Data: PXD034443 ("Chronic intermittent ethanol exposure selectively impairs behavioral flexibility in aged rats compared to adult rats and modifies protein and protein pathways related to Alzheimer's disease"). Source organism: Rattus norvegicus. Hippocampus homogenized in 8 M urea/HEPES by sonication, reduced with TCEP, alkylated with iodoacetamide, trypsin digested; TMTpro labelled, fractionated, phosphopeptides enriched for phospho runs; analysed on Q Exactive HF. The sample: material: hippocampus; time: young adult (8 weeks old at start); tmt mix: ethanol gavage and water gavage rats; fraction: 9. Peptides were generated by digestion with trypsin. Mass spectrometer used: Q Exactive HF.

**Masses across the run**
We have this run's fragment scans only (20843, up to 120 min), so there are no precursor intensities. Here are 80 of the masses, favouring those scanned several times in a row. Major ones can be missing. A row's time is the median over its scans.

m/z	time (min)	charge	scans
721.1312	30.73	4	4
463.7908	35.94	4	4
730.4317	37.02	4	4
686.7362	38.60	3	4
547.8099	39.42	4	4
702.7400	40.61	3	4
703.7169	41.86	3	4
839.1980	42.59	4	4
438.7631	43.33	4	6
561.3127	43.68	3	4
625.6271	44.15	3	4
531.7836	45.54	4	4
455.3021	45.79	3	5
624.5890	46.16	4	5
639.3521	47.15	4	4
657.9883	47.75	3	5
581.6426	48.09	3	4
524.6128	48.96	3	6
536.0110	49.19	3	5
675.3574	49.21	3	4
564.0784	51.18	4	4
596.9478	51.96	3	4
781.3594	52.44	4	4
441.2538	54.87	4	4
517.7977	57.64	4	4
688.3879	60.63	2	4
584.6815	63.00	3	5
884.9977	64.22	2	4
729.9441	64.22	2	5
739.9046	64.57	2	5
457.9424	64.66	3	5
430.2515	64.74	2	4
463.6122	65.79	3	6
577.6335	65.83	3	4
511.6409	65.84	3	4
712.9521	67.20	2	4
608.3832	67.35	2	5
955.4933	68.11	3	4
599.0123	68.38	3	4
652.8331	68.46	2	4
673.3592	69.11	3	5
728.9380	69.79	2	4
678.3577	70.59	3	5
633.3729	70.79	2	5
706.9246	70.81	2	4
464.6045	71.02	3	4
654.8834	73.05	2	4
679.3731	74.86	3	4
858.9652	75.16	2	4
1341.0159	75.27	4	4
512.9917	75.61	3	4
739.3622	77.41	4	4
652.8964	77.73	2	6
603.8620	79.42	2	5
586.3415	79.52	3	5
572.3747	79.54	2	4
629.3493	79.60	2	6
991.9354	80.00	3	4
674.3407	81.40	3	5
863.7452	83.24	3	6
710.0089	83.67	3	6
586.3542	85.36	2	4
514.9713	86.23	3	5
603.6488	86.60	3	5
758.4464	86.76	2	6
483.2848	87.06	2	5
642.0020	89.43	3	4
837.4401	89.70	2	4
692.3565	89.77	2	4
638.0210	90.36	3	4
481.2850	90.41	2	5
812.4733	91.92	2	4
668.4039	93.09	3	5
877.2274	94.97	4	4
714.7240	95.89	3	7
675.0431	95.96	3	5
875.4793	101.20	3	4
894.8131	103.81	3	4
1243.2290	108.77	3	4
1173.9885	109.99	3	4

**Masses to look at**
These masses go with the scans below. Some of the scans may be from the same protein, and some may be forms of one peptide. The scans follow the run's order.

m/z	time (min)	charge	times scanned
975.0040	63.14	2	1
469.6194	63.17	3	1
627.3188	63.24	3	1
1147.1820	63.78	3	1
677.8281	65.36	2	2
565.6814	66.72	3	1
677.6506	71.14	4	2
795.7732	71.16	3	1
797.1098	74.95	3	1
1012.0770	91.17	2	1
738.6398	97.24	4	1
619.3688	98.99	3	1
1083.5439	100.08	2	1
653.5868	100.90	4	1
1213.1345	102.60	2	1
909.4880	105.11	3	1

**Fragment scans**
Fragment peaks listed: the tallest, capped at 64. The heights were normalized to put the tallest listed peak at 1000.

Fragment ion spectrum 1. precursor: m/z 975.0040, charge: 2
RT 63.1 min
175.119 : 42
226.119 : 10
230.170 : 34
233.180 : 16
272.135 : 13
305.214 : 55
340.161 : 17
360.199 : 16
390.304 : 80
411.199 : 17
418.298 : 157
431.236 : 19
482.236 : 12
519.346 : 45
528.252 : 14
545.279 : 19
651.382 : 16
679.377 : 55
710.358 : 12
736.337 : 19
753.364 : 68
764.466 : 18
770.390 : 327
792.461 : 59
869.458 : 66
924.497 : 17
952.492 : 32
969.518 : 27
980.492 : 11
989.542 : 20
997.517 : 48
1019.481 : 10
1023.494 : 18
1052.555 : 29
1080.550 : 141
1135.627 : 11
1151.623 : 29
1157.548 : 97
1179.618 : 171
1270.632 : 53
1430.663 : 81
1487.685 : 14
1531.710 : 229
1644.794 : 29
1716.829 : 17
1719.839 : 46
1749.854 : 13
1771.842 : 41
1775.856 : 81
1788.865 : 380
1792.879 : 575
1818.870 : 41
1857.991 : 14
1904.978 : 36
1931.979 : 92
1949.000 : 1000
Fragment ions: 175.119 = y1 +R, 360.199 = y3 +AN, 431.236 = y4 +A, 545.279 = y5 +N, 770.390 = y7 +PQ, 869.458 = y8 +V, 997.517 = y9 +Q, 1157.548 = y10 +C[+57.0215], 1270.632 = y11 +L, 1430.663 = y12 +C[+57.0215], 1531.710 = y13 +T, 418.298 = b1 +[+304.2071]-I, 519.346 = b2 +T, 679.377 = b3 +C[+57.0215], 792.461 = b4 +L, 952.492 = b5 +C[+57.0215], 1080.550 = b6 +Q, 1179.618 = b7 +V, 272.135 = y2-NH3, 528.252 = y5-NH3, 753.364 = y7-NH3, 980.492 = y9-NH3, 390.304 = a1, 651.382 = a3, 764.466 = a4, 924.497 = a5, 1052.555 = a6, 1151.623 = a7, 1949.000 = prec, 226.119 = internal-PQ, 340.161 = internal-PQN, 411.199 = internal-PQNA, 482.236 = internal-PQNAA, 305.214 = intact tag
Putative peptide: [+304.2071]-ITC[+57.0215]LC[+57.0215]QVPQNAANR (confidence 99%)
Source protein: Alanine--tRNA ligase, cytoplasmic (Aars1, P50475)

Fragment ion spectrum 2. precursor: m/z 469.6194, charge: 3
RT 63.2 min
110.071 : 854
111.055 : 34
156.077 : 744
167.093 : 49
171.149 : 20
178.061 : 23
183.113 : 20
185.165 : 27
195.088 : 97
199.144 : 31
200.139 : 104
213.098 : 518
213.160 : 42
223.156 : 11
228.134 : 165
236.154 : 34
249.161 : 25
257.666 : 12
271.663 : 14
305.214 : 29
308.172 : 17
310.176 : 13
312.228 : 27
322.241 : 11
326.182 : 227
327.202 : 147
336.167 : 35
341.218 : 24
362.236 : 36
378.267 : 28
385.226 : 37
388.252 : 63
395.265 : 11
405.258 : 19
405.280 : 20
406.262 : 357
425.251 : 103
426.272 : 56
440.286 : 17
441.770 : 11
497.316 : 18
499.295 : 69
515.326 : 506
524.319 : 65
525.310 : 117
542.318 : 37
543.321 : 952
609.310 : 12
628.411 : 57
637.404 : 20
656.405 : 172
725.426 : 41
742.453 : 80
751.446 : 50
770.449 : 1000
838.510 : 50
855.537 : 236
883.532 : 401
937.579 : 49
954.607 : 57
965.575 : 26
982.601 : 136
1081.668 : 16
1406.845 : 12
Fragment ions: 156.077 = y1 +H, 213.098 = y2 +G, 326.182 = y3 +I, 425.251 = y4 +V, 524.319 = y5 +V, 637.404 = y6 +I, 751.446 = y7 +N, 406.262 = b1 +[+304.2071]-T, 543.321 = b2 +H, 656.405 = b3 +I, 770.449 = b4 +N, 883.532 = b5 +I, 982.601 = b6 +V, 1081.668 = b7 +V, 195.088 = y2-H2O, 308.172 = y3-H2O, 525.310 = b2-H2O, 965.575 = b6-NH3, 378.267 = a1, 515.326 = a2, 628.411 = a3, 742.453 = a4, 855.537 = a5, 954.607 = a6, 1406.845 = prec, 171.149 = internal-VV-CO, 185.165 = internal-IV-CO, 199.144 = internal-VV, 200.139 = internal-IN-CO, 213.160 = internal-IV, 228.134 = internal-IN, 312.228 = internal-IVV, 327.202 = internal-NIV, 341.218 = internal-INI, 426.272 = internal-NIVV, 440.286 = internal-INIV, 110.071 = imm H, 305.214 = intact tag
Putative peptide: [+304.2071]-THINIVVIGH (confidence 99%)
Source protein: Elongation factor 1-alpha 1 (Eef1a1, P62630) (or a close relative)

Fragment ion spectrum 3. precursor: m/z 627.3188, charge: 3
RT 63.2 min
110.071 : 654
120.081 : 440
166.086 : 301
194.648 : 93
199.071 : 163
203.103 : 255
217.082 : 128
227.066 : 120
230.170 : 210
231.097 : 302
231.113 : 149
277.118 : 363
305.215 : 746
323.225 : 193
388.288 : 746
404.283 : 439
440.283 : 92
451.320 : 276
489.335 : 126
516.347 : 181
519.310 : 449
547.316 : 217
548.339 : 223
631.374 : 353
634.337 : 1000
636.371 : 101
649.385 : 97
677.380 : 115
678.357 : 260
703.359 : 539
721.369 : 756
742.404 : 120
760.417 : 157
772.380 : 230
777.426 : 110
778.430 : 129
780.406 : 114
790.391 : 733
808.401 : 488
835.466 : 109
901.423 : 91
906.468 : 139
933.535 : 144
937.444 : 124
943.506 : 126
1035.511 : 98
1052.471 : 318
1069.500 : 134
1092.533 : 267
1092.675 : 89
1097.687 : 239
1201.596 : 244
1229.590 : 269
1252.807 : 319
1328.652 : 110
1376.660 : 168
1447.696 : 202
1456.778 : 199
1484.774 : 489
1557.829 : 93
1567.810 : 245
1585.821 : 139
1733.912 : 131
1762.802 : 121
Fragment ions: 166.086 = y1 +F, 943.506 = y5, 404.283 = b1 +[+304.2071]-V, 519.310 = b2 +D, 634.337 = b3 +D, 721.369 = b4 +S, 808.401 = b5 +S, 937.444 = b6 +E, 1052.471 = b7 +D, 1484.774 = b8 +K[+304.2071], 1585.821 = b9 +T, 277.118 = y2-H2O, 1229.590 = y8-NH3, 703.359 = b4-H2O, 790.391 = b5-H2O, 1567.810 = b9-H2O, 780.406 = a5, 1456.778 = a8, 1557.829 = a9, 199.071 = internal-SE-H2O, 203.103 = internal-TE-CO, 217.082 = internal-SE, 231.097 = internal-TE, 548.339 = internal-DK[+304.2071], 631.374 = internal-DK[+304.2071]T-H2O, 649.385 = internal-DK[+304.2071]T, 677.380 = internal-EDK[+304.2071], 778.430 = internal-EDK[+304.2071]T, 120.081 = imm F, 305.215 = intact tag
Putative peptide: [+304.2071]-VDDSSEDK[+304.2071]TEF (confidence 99%)
Source protein: Alanine--tRNA ligase, cytoplasmic (Aars1, P50475)

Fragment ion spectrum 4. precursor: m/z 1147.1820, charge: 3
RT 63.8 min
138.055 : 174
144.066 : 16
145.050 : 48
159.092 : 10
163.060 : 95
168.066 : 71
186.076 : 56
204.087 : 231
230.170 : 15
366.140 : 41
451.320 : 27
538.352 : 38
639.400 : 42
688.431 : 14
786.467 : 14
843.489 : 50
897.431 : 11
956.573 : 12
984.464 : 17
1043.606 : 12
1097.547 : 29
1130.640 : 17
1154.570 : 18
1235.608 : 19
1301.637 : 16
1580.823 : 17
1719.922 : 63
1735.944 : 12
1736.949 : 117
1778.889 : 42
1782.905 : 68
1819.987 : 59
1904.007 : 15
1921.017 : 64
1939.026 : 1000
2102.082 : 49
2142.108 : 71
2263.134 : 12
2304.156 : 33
Fragment ions: nothing assigned
Putative peptide: no peptide assigned

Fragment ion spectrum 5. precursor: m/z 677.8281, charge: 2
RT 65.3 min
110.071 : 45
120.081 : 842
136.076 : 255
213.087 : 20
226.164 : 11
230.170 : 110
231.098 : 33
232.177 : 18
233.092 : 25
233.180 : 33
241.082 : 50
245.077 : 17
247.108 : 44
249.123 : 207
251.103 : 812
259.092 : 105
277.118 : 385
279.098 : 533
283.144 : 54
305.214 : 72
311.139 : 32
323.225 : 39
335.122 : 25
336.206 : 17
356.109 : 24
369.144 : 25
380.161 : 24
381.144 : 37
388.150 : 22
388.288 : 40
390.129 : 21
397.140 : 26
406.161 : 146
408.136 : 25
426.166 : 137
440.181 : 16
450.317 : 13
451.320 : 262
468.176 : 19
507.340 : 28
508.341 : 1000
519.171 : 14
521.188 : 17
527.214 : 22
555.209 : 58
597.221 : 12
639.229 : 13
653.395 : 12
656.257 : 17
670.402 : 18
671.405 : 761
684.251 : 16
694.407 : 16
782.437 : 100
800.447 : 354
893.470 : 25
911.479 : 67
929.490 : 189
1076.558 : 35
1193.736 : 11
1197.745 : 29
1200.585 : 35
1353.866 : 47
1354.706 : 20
Fragment ions: 451.320 = y1 +K[+304.2071], 508.341 = y2 +G, 671.405 = y3 +Y, 800.447 = y4 +E, 929.490 = y5 +E, 1076.558 = y6 +F, 279.098 = b2 +DY, 426.166 = b3 +F, 555.209 = b4 +E, 684.251 = b5 +E, 653.395 = y3-H2O, 782.437 = y4-H2O, 911.479 = y5-H2O, 251.103 = a2, 527.214 = a4, 656.257 = a5, 231.098 = internal-EE-CO, 241.082 = internal-EE-H2O, 249.123 = internal-FE-CO, 259.092 = internal-EE, 277.118 = internal-FE, 283.144 = internal-YF-CO, 311.139 = internal-YF, 388.150 = internal-FEE-H2O, 406.161 = internal-FEE, 440.181 = internal-YFE, 120.081 = imm F, 136.076 = imm Y, 305.214 = intact tag
Putative peptide: DYFEEYGK[+304.2071] (confidence 99%)
Source protein: Heterogeneous nuclear ribonucleoproteins A2/B1 (Hnrnpa2b1, A7VJC2)

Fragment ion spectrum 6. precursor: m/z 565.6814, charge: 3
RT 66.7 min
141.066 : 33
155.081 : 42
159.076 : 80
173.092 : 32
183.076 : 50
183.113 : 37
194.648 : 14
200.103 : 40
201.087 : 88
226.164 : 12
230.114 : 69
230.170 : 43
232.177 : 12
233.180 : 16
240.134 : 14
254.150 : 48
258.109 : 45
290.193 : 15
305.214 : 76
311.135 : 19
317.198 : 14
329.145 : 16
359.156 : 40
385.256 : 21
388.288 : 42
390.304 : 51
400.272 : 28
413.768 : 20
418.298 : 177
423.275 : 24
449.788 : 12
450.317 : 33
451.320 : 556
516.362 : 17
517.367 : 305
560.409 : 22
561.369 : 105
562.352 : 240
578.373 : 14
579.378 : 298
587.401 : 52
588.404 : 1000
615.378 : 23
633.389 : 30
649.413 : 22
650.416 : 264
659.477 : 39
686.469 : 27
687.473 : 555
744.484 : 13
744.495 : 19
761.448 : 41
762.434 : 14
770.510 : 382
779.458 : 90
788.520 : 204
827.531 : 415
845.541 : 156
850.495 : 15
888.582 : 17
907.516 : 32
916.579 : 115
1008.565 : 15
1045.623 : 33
Fragment ions: 451.320 = y1 +K[+304.2071], 226.164 = y1^2, 579.378 = y2 +Q, 290.193 = y2^2, 650.416 = y3 +A, 779.458 = y4 +E, 850.495 = y5 +A, 907.516 = y6 +G, 1008.565 = y7 +T, 418.298 = b1 +[+304.2071]-I, 517.367 = b2 +V, 588.404 = b3 +A, 687.473 = b4 +V, 788.520 = b5 +T, 845.541 = b6 +G, 916.579 = b7 +A, 1045.623 = b8 +E, 561.369 = y2-H2O, 562.352 = y2-NH3, 633.389 = y3-NH3, 317.198 = y3-NH3^2, 761.448 = y4-H2O, 762.434 = y4-NH3, 770.510 = b5-H2O, 827.531 = b6-H2O, 390.304 = a1, 560.409 = a3, 659.477 = a4, 888.582 = a7, 141.066 = internal-TG-H2O, 159.076 = internal-TG, 173.092 = internal-AE-CO, 183.076 = internal-AE-H2O, 200.103 = internal-AQ, 201.087 = internal-AE, 230.114 = internal-TGA, 258.109 = internal-GAE, 311.135 = internal-EAQ-H2O, 329.145 = internal-EAQ, 359.156 = internal-TGAE, 305.214 = intact tag
Putative peptide: [+304.2071]-IVAVTGAEAQK[+304.2071] (confidence 99%)
Source protein: Alanine--tRNA ligase, cytoplasmic (Aars1, P50475)

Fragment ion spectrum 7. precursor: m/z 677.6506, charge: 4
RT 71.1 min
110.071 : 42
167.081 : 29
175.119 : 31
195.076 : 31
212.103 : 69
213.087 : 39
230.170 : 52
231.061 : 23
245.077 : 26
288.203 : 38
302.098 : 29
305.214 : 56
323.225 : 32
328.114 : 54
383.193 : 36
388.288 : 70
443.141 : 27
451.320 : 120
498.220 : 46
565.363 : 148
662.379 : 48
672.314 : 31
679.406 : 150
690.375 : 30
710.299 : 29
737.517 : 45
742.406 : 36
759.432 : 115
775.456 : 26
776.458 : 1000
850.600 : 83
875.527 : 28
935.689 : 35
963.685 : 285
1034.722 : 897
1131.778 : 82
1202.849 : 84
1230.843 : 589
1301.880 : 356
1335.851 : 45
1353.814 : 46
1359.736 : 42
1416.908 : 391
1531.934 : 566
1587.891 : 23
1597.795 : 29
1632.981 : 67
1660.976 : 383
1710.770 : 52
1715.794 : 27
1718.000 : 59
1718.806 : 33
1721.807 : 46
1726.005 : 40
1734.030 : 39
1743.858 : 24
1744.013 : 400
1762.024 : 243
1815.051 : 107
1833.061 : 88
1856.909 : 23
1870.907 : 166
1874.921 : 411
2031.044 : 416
Fragment ions: 451.320 = y1 +K[+304.2071], 565.363 = y2 +N, 679.406 = y3 +N, 776.458 = y4 +P, 875.527 = y5 +V, 737.517 = b1 +[+304.2071]-K[+304.2071], 850.600 = b2 +L, 963.685 = b3 +I, 1034.722 = b4 +A, 1131.778 = b5 +P, 1230.843 = b6 +V, 1301.880 = b7 +A, 1416.908 = b8 +D, 1531.934 = b9 +D, 1660.976 = b10 +E, 1762.024 = b11 +T, 1833.061 = b12 +A, 662.379 = y3-NH3, 759.432 = y4-NH3, 1744.013 = b11-H2O, 1815.051 = b12-H2O, 935.689 = a3, 1202.849 = a6, 1632.981 = a10, 1734.030 = a11, 212.103 = internal-PN, 231.061 = internal-DD, 245.077 = internal-DE, 302.098 = internal-ADD, 383.193 = internal-PVAD, 498.220 = internal-PVADD, 305.214 = intact tag
Putative peptide: [+304.2071]-K[+304.2071]LIAPVADDETAVPNNK[+304.2071] (confidence 99%)
Source protein: L-lactate dehydrogenase B chain (Ldhb, P42123)

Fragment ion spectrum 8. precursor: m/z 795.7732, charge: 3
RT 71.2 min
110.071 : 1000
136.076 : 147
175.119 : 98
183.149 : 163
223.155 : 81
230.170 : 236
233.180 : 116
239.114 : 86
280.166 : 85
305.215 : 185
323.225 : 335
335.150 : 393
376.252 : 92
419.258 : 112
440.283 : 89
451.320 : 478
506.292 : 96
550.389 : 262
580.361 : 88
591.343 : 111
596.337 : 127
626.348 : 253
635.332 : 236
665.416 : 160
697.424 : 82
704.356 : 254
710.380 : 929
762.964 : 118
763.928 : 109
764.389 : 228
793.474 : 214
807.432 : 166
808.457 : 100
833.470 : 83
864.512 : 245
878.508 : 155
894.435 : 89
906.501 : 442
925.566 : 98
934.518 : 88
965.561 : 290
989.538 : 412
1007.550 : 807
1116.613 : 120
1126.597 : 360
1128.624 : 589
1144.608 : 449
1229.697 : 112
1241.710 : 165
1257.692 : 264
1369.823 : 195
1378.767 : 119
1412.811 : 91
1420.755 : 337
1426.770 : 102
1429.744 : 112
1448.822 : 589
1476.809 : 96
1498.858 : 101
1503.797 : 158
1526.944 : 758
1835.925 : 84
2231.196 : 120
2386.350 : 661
Fragment ions: 451.320 = y1 +K[+304.2071], 550.389 = y2 +V, 665.416 = y3 +D, 793.474 = y4 +Q, 864.512 = y5 +A, 965.561 = y6 +T, 1128.624 = y7 +Y, 1241.710 = y8 +I, 1378.767 = y9 +H, 596.337 = b3 +[+304.2071]-GSF, 710.380 = b4 +N, 807.432 = b5 +P, 906.501 = b6 +V, 1007.550 = b7 +T, 1144.608 = b8 +H, 1257.692 = b9 +I, 1420.755 = b10 +Y, 1835.925 = b14, 989.538 = b7-H2O, 1126.597 = b8-H2O, 1503.797 = b11-H2O, 878.508 = a6, 1116.613 = a8, 1229.697 = a9, 239.114 = internal-TH, 110.071 = imm H, 136.076 = imm Y, 305.215 = intact tag
Putative peptide: [+304.2071]-GSFNPVTHIYTAQDVK[+304.2071] (confidence 99%)
Source protein: Beta-hexosaminidase subunit alpha (Hexa, Q641X3)

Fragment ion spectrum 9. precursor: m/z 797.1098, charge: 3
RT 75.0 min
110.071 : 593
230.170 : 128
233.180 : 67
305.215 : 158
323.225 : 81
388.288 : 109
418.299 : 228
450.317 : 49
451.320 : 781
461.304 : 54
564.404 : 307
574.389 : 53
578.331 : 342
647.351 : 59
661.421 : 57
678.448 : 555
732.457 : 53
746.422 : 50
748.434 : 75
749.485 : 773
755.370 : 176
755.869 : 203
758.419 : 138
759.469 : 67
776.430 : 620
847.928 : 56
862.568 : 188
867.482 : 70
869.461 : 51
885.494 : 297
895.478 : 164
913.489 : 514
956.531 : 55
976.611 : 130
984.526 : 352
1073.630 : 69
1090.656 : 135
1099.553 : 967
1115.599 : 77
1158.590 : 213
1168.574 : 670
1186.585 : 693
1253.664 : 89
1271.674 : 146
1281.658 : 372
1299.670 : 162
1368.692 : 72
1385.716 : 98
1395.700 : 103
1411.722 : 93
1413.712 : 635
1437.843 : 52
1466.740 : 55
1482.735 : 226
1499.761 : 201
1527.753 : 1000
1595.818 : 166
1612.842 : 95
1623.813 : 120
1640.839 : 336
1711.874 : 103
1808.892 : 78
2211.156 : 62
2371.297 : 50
Fragment ions: 451.320 = y1 +K[+304.2071], 564.404 = y2 +I, 678.448 = y3 +N, 749.485 = y4 +A, 862.568 = y5 +L, 976.611 = y6 +N, 1090.656 = y7 +N, 418.299 = b1 +[+304.2071]-L, 578.331 = b2 +C[+57.0215], 776.430 = b4 +PT, 913.489 = b5 +H, 984.526 = b6 +A, 1099.553 = b7 +D, 1186.585 = b8 +S, 1299.670 = b9 +L, 1413.712 = b10 +N, 1527.753 = b11 +N, 1640.839 = b12 +L, 1711.874 = b13 +A, 661.421 = y3-NH3, 732.457 = y4-NH3, 1073.630 = y7-NH3, 758.419 = b4-H2O, 895.478 = b5-H2O, 1168.574 = b8-H2O, 1281.658 = b9-H2O, 1395.700 = b10-H2O, 755.370 = b11-H2O^2, 755.869 = b11-NH3^2, 1623.813 = b12-NH3, 847.928 = b13-NH3^2, 1808.892 = b14-NH3, 748.434 = a4, 885.494 = a5, 956.531 = a6, 1158.590 = a8, 1271.674 = a9, 1385.716 = a10, 1499.761 = a11, 1612.842 = a12, 110.071 = imm H, 305.215 = intact tag
Putative peptide: [+304.2071]-LC[+57.0215]PTHADSLNNLANIK[+304.2071] (confidence 99%)
Source protein: UDP-N-acetylglucosamine--peptide N-acetylglucosaminyltransferase 110 kDa subunit (Ogt, P56558)

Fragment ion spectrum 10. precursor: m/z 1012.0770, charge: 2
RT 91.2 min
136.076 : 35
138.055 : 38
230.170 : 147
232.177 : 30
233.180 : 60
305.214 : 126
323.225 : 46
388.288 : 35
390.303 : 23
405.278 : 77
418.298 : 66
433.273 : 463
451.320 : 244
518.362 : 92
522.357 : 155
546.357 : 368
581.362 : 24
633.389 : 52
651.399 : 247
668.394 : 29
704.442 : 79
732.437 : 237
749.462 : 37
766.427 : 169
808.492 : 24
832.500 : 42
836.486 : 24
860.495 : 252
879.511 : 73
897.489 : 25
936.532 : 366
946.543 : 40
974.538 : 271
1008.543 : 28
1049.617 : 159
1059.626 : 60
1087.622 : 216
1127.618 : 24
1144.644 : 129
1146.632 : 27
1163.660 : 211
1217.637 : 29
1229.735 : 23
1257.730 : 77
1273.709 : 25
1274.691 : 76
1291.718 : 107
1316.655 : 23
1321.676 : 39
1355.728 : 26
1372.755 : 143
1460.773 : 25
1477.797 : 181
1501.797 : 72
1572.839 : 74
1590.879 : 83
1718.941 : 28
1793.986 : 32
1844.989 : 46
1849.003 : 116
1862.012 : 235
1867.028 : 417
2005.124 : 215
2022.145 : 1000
Fragment ions: 451.320 = y1 +K[+304.2071], 522.357 = y2 +A, 651.399 = y3 +E, 766.427 = y4 +D, 879.511 = y5 +L, 936.532 = y6 +G, 1049.617 = y7 +L, 1163.660 = y8 +N, 1291.718 = y9 +Q, 1477.797 = y10 +W, 1590.879 = y11 +I, 433.273 = b1 +[+304.2071]-Q, 546.357 = b2 +I, 732.437 = b3 +W, 860.495 = b4 +Q, 974.538 = b5 +N, 1087.622 = b6 +L, 1144.644 = b7 +G, 1257.730 = b8 +L, 1372.755 = b9 +D, 1501.797 = b10 +E, 1572.839 = b11 +A, 633.389 = y3-H2O, 1146.632 = y8-NH3, 1273.709 = y9-H2O, 1274.691 = y9-NH3, 1460.773 = y10-NH3, 1127.618 = b7-NH3, 1355.728 = b9-NH3, 405.278 = a1, 518.362 = a2, 704.442 = a3, 832.500 = a4, 946.543 = a5, 1059.626 = a6, 1229.735 = a8, 305.214 = intact tag
Putative peptide: [+304.2071]-QIWQNLGLDEAK[+304.2071] (confidence 99%)
Source protein: Alanine--tRNA ligase, cytoplasmic (Aars1, P50475)

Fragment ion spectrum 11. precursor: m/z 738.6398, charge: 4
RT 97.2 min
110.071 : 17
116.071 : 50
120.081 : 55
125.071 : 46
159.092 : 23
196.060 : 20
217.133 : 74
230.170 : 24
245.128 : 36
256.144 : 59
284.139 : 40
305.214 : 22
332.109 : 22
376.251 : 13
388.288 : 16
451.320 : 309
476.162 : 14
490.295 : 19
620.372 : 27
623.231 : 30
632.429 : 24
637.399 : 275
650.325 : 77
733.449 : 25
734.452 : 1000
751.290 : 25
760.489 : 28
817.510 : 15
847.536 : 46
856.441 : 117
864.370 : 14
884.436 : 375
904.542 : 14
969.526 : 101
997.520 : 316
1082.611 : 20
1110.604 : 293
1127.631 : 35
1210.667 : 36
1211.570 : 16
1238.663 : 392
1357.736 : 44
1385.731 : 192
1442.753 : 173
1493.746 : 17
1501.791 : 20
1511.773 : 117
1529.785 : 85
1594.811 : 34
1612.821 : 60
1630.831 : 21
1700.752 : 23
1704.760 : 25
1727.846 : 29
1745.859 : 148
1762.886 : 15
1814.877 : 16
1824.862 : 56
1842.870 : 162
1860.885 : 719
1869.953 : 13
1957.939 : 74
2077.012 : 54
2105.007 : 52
Fragment ions: 451.320 = y1 +K[+304.2071], 637.399 = y2 +W, 734.452 = y3 +P, 847.536 = y4 +L, 376.251 = b1 +[+304.2071]-A, 490.295 = b2 +N, 650.325 = b3 +C[+57.0215], 884.436 = b5 +PH, 997.520 = b6 +I, 1110.604 = b7 +I, 1238.663 = b8 +Q, 1385.731 = b9 +F, 1442.753 = b10 +G, 1529.785 = b11 +S, 1630.831 = b12 +T, 1745.859 = b13 +D, 1860.885 = b14 +D, 1957.939 = b15 +P, 2105.007 = b16 +F, 620.372 = y2-NH3, 1511.773 = b11-H2O, 1612.821 = b12-H2O, 1727.846 = b13-H2O, 1842.870 = b14-H2O, 856.441 = a5, 969.526 = a6, 1082.611 = a7, 1210.667 = a8, 1357.736 = a9, 1501.791 = a11, 2077.012 = a16, 217.133 = internal-PF-CO, 245.128 = internal-PF, 256.144 = internal-PW-CO, 284.139 = internal-PW, 332.109 = internal-TDD, 110.071 = imm H, 120.081 = imm F, 159.092 = imm W, 305.214 = intact tag
Putative peptide: [+304.2071]-ANC[+57.0215]PHIIQFGSTDDPFLPWK[+304.2071] (confidence 99%)
Source protein: Serine hydrolase RBBP9 (Rbbp9, O88350)

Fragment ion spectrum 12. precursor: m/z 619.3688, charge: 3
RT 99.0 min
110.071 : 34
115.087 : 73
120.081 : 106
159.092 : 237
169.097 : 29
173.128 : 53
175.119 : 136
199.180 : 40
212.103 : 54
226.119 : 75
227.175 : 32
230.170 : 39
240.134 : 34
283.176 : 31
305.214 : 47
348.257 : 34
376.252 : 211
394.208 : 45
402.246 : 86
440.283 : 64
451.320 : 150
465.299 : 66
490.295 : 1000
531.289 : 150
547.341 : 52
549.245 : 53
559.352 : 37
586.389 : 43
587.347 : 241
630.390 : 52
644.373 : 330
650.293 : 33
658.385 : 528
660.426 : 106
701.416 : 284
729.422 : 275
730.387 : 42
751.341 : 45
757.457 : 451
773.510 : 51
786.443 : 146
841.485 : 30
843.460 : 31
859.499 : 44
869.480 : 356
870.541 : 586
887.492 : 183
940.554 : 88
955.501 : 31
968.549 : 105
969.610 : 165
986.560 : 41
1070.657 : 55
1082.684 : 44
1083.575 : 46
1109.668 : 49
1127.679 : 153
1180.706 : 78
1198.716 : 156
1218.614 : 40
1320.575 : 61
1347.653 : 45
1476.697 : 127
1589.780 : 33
Fragment ions: 175.119 = y1 +R, 402.246 = y3 +NL, 531.289 = y4 +E, 644.373 = y5 +L, 757.457 = y6 +L, 870.541 = y7 +I, 969.610 = y8 +V, 1070.657 = y9 +T, 1127.679 = y10 +G, 1198.716 = y11 +A, 376.252 = b1 +[+304.2071]-A, 490.295 = b2 +N, 587.347 = b3 +P, 658.385 = b4 +A, 729.422 = b5 +A, 786.443 = b6 +G, 887.492 = b7 +T, 986.560 = b8 +V, 1109.668 = y10-H2O, 1180.706 = y11-H2O, 869.480 = b7-H2O, 968.549 = b8-H2O, 348.257 = a1, 559.352 = a3, 630.390 = a4, 859.499 = a7, 169.097 = internal-PA, 199.180 = internal-IL-CO, 212.103 = internal-NP, 227.175 = internal-IL, 240.134 = internal-PAA, 305.214 = intact tag
Putative peptide: [+304.2071]-ANPAAGTVILLENLR (confidence 99%)
Source protein: Phosphoglycerate kinase 1 (Pgk1, P16617)

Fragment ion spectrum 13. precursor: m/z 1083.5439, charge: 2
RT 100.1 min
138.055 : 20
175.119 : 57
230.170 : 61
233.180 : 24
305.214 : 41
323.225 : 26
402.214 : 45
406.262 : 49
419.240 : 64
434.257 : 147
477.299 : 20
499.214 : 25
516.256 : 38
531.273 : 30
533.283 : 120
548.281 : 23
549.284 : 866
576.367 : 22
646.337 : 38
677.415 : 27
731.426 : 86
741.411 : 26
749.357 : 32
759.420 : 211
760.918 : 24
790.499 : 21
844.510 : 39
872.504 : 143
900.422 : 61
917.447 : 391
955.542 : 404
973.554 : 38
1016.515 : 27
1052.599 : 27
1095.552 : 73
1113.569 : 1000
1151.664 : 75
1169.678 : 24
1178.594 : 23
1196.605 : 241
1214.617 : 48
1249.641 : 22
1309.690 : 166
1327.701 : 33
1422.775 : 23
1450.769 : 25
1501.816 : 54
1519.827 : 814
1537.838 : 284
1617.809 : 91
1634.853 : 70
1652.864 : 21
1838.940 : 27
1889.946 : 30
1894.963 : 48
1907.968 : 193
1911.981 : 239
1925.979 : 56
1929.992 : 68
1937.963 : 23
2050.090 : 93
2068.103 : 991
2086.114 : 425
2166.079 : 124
Fragment ions: 175.119 = y1 +R, 419.240 = y3 +PF, 533.283 = y4 +N, 749.357 = y6 +SE, 917.447 = y8 +PA, 1016.515 = y9 +V, 1113.569 = y10 +P, 1617.809 = y14, 434.257 = b1 +[+304.2071]-E, 549.284 = b2 +D, 646.337 = b3 +P, 759.420 = b4 +L, 872.504 = b5 +L, 1249.641 = b8 +T[+79.9663]PV, 402.214 = y3-NH3, 516.256 = y4-NH3, 900.422 = y8-NH3, 1095.552 = y10-H2O, 548.281 = y10-H2O^2, 1196.605 = y11-H3PO4, 1309.690 = y12-H3PO4, 1422.775 = y13-H3PO4, 1519.827 = y14-H3PO4, 1634.853 = y15-H3PO4, 531.273 = b2-H2O, 741.411 = b4-H2O, 955.542 = b6-H3PO4, 1052.599 = b7-H3PO4, 1151.664 = b8-H3PO4, 406.262 = a1, 731.426 = a4, 844.510 = a5, 2166.079 = prec, 499.214 = internal-PASEN, 305.214 = intact tag
Putative peptide: [+304.2071]-EDPLLT[+79.9663]PVPASENPFR (confidence 98%)
Source protein: Guanine nucleotide-binding protein subunit gamma (A0A9X9ZA26)

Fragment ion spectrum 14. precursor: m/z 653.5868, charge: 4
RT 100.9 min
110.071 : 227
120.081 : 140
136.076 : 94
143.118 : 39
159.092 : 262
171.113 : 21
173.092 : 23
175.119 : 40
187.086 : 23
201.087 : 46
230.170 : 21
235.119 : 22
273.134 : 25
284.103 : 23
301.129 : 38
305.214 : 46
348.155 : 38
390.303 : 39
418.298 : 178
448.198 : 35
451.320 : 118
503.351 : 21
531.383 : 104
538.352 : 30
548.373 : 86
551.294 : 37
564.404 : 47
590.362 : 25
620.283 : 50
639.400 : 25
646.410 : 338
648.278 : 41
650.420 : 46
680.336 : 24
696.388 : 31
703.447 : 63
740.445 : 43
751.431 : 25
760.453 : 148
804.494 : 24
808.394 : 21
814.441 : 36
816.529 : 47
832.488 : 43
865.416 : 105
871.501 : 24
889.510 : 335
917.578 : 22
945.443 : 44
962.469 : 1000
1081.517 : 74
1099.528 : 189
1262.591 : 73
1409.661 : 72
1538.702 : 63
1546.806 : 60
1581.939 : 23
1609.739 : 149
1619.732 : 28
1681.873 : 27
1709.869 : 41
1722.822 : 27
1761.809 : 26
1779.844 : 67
Fragment ions: 175.119 = y1 +R, 551.294 = y4 +YNV, 680.336 = y5 +E, 808.394 = y6 +Q, 865.416 = y7 +G, 962.469 = y8 +P, 1099.528 = y9 +H, 1262.591 = y10 +Y, 1409.661 = y11 +F, 1538.702 = y12 +E, 1609.739 = y13 +A, 1722.822 = y14 +L, 1779.844 = y15 +G, 418.298 = b1 +[+304.2071]-L, 531.383 = b2 +I, 646.410 = b3 +D, 832.488 = b4 +W, 889.510 = b5 +G, 945.443 = y8-NH3, 1081.517 = y9-H2O, 871.501 = b5-H2O, 390.303 = a1, 804.494 = a4, 143.118 = internal-GL-CO, 171.113 = internal-GL, 173.092 = internal-AE-CO, 201.087 = internal-AE, 235.119 = internal-HP, 273.134 = internal-YH-CO, 301.129 = internal-YH, 348.155 = internal-AEF, 448.198 = internal-FYH, 110.071 = imm H, 120.081 = imm F, 136.076 = imm Y, 159.092 = imm W, 305.214 = intact tag
Putative peptide: [+304.2071]-LIDWGLAEFYHPGQEYNVR (confidence 99%)
Source protein: Casein kinase II subunit alpha (Csnk2a1, P19139)

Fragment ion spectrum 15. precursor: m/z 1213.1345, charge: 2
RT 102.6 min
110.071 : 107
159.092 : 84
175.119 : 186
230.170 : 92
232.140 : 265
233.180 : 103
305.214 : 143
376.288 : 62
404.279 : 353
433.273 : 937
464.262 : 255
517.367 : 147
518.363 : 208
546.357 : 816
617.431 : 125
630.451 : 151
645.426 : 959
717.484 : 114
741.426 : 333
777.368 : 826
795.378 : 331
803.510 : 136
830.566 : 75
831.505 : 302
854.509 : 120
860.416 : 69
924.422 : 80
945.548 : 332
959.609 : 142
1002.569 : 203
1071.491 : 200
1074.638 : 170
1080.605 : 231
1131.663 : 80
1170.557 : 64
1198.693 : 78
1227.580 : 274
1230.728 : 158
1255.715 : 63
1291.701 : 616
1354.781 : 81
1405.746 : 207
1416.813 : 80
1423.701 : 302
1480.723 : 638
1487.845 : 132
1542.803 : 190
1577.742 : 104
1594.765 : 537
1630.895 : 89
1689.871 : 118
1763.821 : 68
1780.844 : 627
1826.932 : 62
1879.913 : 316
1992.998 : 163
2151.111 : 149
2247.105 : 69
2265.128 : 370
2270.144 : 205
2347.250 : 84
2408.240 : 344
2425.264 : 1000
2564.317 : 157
Fragment ions: 175.119 = y1 +R, 464.262 = y4 +AFA, 795.378 = y6 +W[+15.9949]E, 924.422 = y7 +E, 1071.491 = y8 +F, 1170.557 = y9 +V, 1227.580 = y10 +G, 1423.701 = y12 +PV, 1480.723 = y13 +G, 1594.765 = y14 +N, 1780.844 = y15 +W, 1879.913 = y16 +V, 1992.998 = y17 +I, 433.273 = b1 +[+304.2071]-Q, 546.357 = b2 +I, 645.426 = b3 +V, 831.505 = b4 +W, 945.548 = b5 +N, 1002.569 = b6 +G, 1198.693 = b8 +PV, 1255.715 = b9 +G, 1354.781 = b10 +V, 1630.895 = b12 +FE, 777.368 = y6-H2O, 1577.742 = y14-NH3, 1763.821 = y15-NH3, 518.363 = a2, 617.431 = a3, 803.510 = a4, 2425.264 = prec, 159.092 = imm W, 305.214 = intact tag
Putative peptide: [+304.2071]-QIVWNGPVGVFEW[+15.9949]EAFAR (confidence 75%); else anything else (confidence 25%)
Source protein: Phosphoglycerate kinase 1 (Pgk1, P16617), if the peptide is right

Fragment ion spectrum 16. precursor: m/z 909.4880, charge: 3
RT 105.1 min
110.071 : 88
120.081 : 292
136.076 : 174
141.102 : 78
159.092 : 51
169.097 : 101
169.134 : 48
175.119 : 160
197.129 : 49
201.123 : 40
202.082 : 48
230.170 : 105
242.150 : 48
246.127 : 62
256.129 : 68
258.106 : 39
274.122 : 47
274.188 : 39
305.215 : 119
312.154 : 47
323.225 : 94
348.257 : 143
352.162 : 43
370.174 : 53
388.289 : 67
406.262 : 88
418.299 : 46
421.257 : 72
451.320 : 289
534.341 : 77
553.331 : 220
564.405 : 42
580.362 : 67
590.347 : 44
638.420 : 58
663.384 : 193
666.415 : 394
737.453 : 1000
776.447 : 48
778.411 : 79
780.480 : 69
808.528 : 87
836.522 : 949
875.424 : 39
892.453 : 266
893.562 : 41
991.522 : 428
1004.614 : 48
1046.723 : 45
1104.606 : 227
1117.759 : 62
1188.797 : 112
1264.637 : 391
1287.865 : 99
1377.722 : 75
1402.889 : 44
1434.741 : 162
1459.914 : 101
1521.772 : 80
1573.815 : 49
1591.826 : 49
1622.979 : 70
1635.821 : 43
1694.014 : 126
Fragment ions: 175.119 = y1 +R, 274.188 = y2 +V, 421.257 = y3 +F, 534.341 = y4 +L, 663.384 = y5 +E, 778.411 = y6 +D, 892.453 = y7 +N, 991.522 = y8 +V, 1104.606 = y9 +I, 1264.637 = y10 +C[+57.0215], 1377.722 = y11 +L, 1434.741 = y12 +G, 1521.772 = y13 +S, 1635.821 = y14 +N, 406.262 = b1 +[+304.2071]-T, 553.331 = b2 +F, 666.415 = b3 +I, 737.453 = b4 +A, 836.522 = b5 +V, 1004.614 = b7 +PA, 875.424 = y7-NH3, 638.420 = a3, 808.528 = a5, 141.102 = internal-PA-CO, 169.097 = internal-PA, 169.134 = internal-VP-CO, 197.129 = internal-VP, 202.082 = internal-SN, 246.127 = internal-LC[+57.0215]-CO, 256.129 = internal-PAS, 274.122 = internal-LC[+57.0215], 370.174 = internal-PASN, 120.081 = imm F, 305.215 = intact tag
Putative peptide: [+304.2071]-TFIAVPASNSGLC[+57.0215]IVNDELFVR (confidence 99%)
Source protein: Nuclear RNA export factor 1 (Nxf1, O88984)

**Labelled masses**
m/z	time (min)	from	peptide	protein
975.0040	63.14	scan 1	[+304.2071]-ITC[+57.0215]LC[+57.0215]QVPQNAANR	Aars1
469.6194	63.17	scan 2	[+304.2071]-THINIVVIGH	Eef1a1 (or a close relative)
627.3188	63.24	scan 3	[+304.2071]-VDDSSEDK[+304.2071]TEF	Aars1
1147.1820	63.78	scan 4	no label	-
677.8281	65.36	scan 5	DYFEEYGK[+304.2071]	Hnrnpa2b1
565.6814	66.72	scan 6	[+304.2071]-IVAVTGAEAQK[+304.2071]	Aars1
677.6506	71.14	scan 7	[+304.2071]-K[+304.2071]LIAPVADDETAVPNNK[+304.2071]	Ldhb
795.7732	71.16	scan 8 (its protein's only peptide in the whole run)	[+304.2071]-GSFNPVTHIYTAQDVK[+304.2071]	Hexa (rests on one peptide)
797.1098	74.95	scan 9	[+304.2071]-LC[+57.0215]PTHADSLNNLANIK[+304.2071]	Ogt
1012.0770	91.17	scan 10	[+304.2071]-QIWQNLGLDEAK[+304.2071]	Aars1
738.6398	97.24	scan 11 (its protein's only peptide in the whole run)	[+304.2071]-ANC[+57.0215]PHIIQFGSTDDPFLPWK[+304.2071]	Rbbp9 (rests on one peptide)
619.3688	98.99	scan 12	[+304.2071]-ANPAAGTVILLENLR	Pgk1
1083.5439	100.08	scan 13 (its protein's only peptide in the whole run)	[+304.2071]-EDPLLT[+79.9663]PVPASENPFR	Guanine nucleotide-binding protein subunit gamma (A0A9X9ZA26) (rests on one peptide)
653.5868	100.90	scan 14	[+304.2071]-LIDWGLAEFYHPGQEYNVR	Csnk2a1
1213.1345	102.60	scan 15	[+304.2071]-QIVWNGPVGVFEW[+15.9949]EAFAR (uncertain)	Pgk1, if the peptide is right
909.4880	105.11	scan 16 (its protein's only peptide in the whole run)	[+304.2071]-TFIAVPASNSGLC[+57.0215]IVNDELFVR	Nxf1 (rests on one peptide)

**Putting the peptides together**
- Scans 1, 3, 6 and 10: 4 peptides of Alanine--tRNA ligase, cytoplasmic (Aars1, P50475). These scans cover residues 154-165, 551-561, 752-762 and 899-912 of its 968 residues.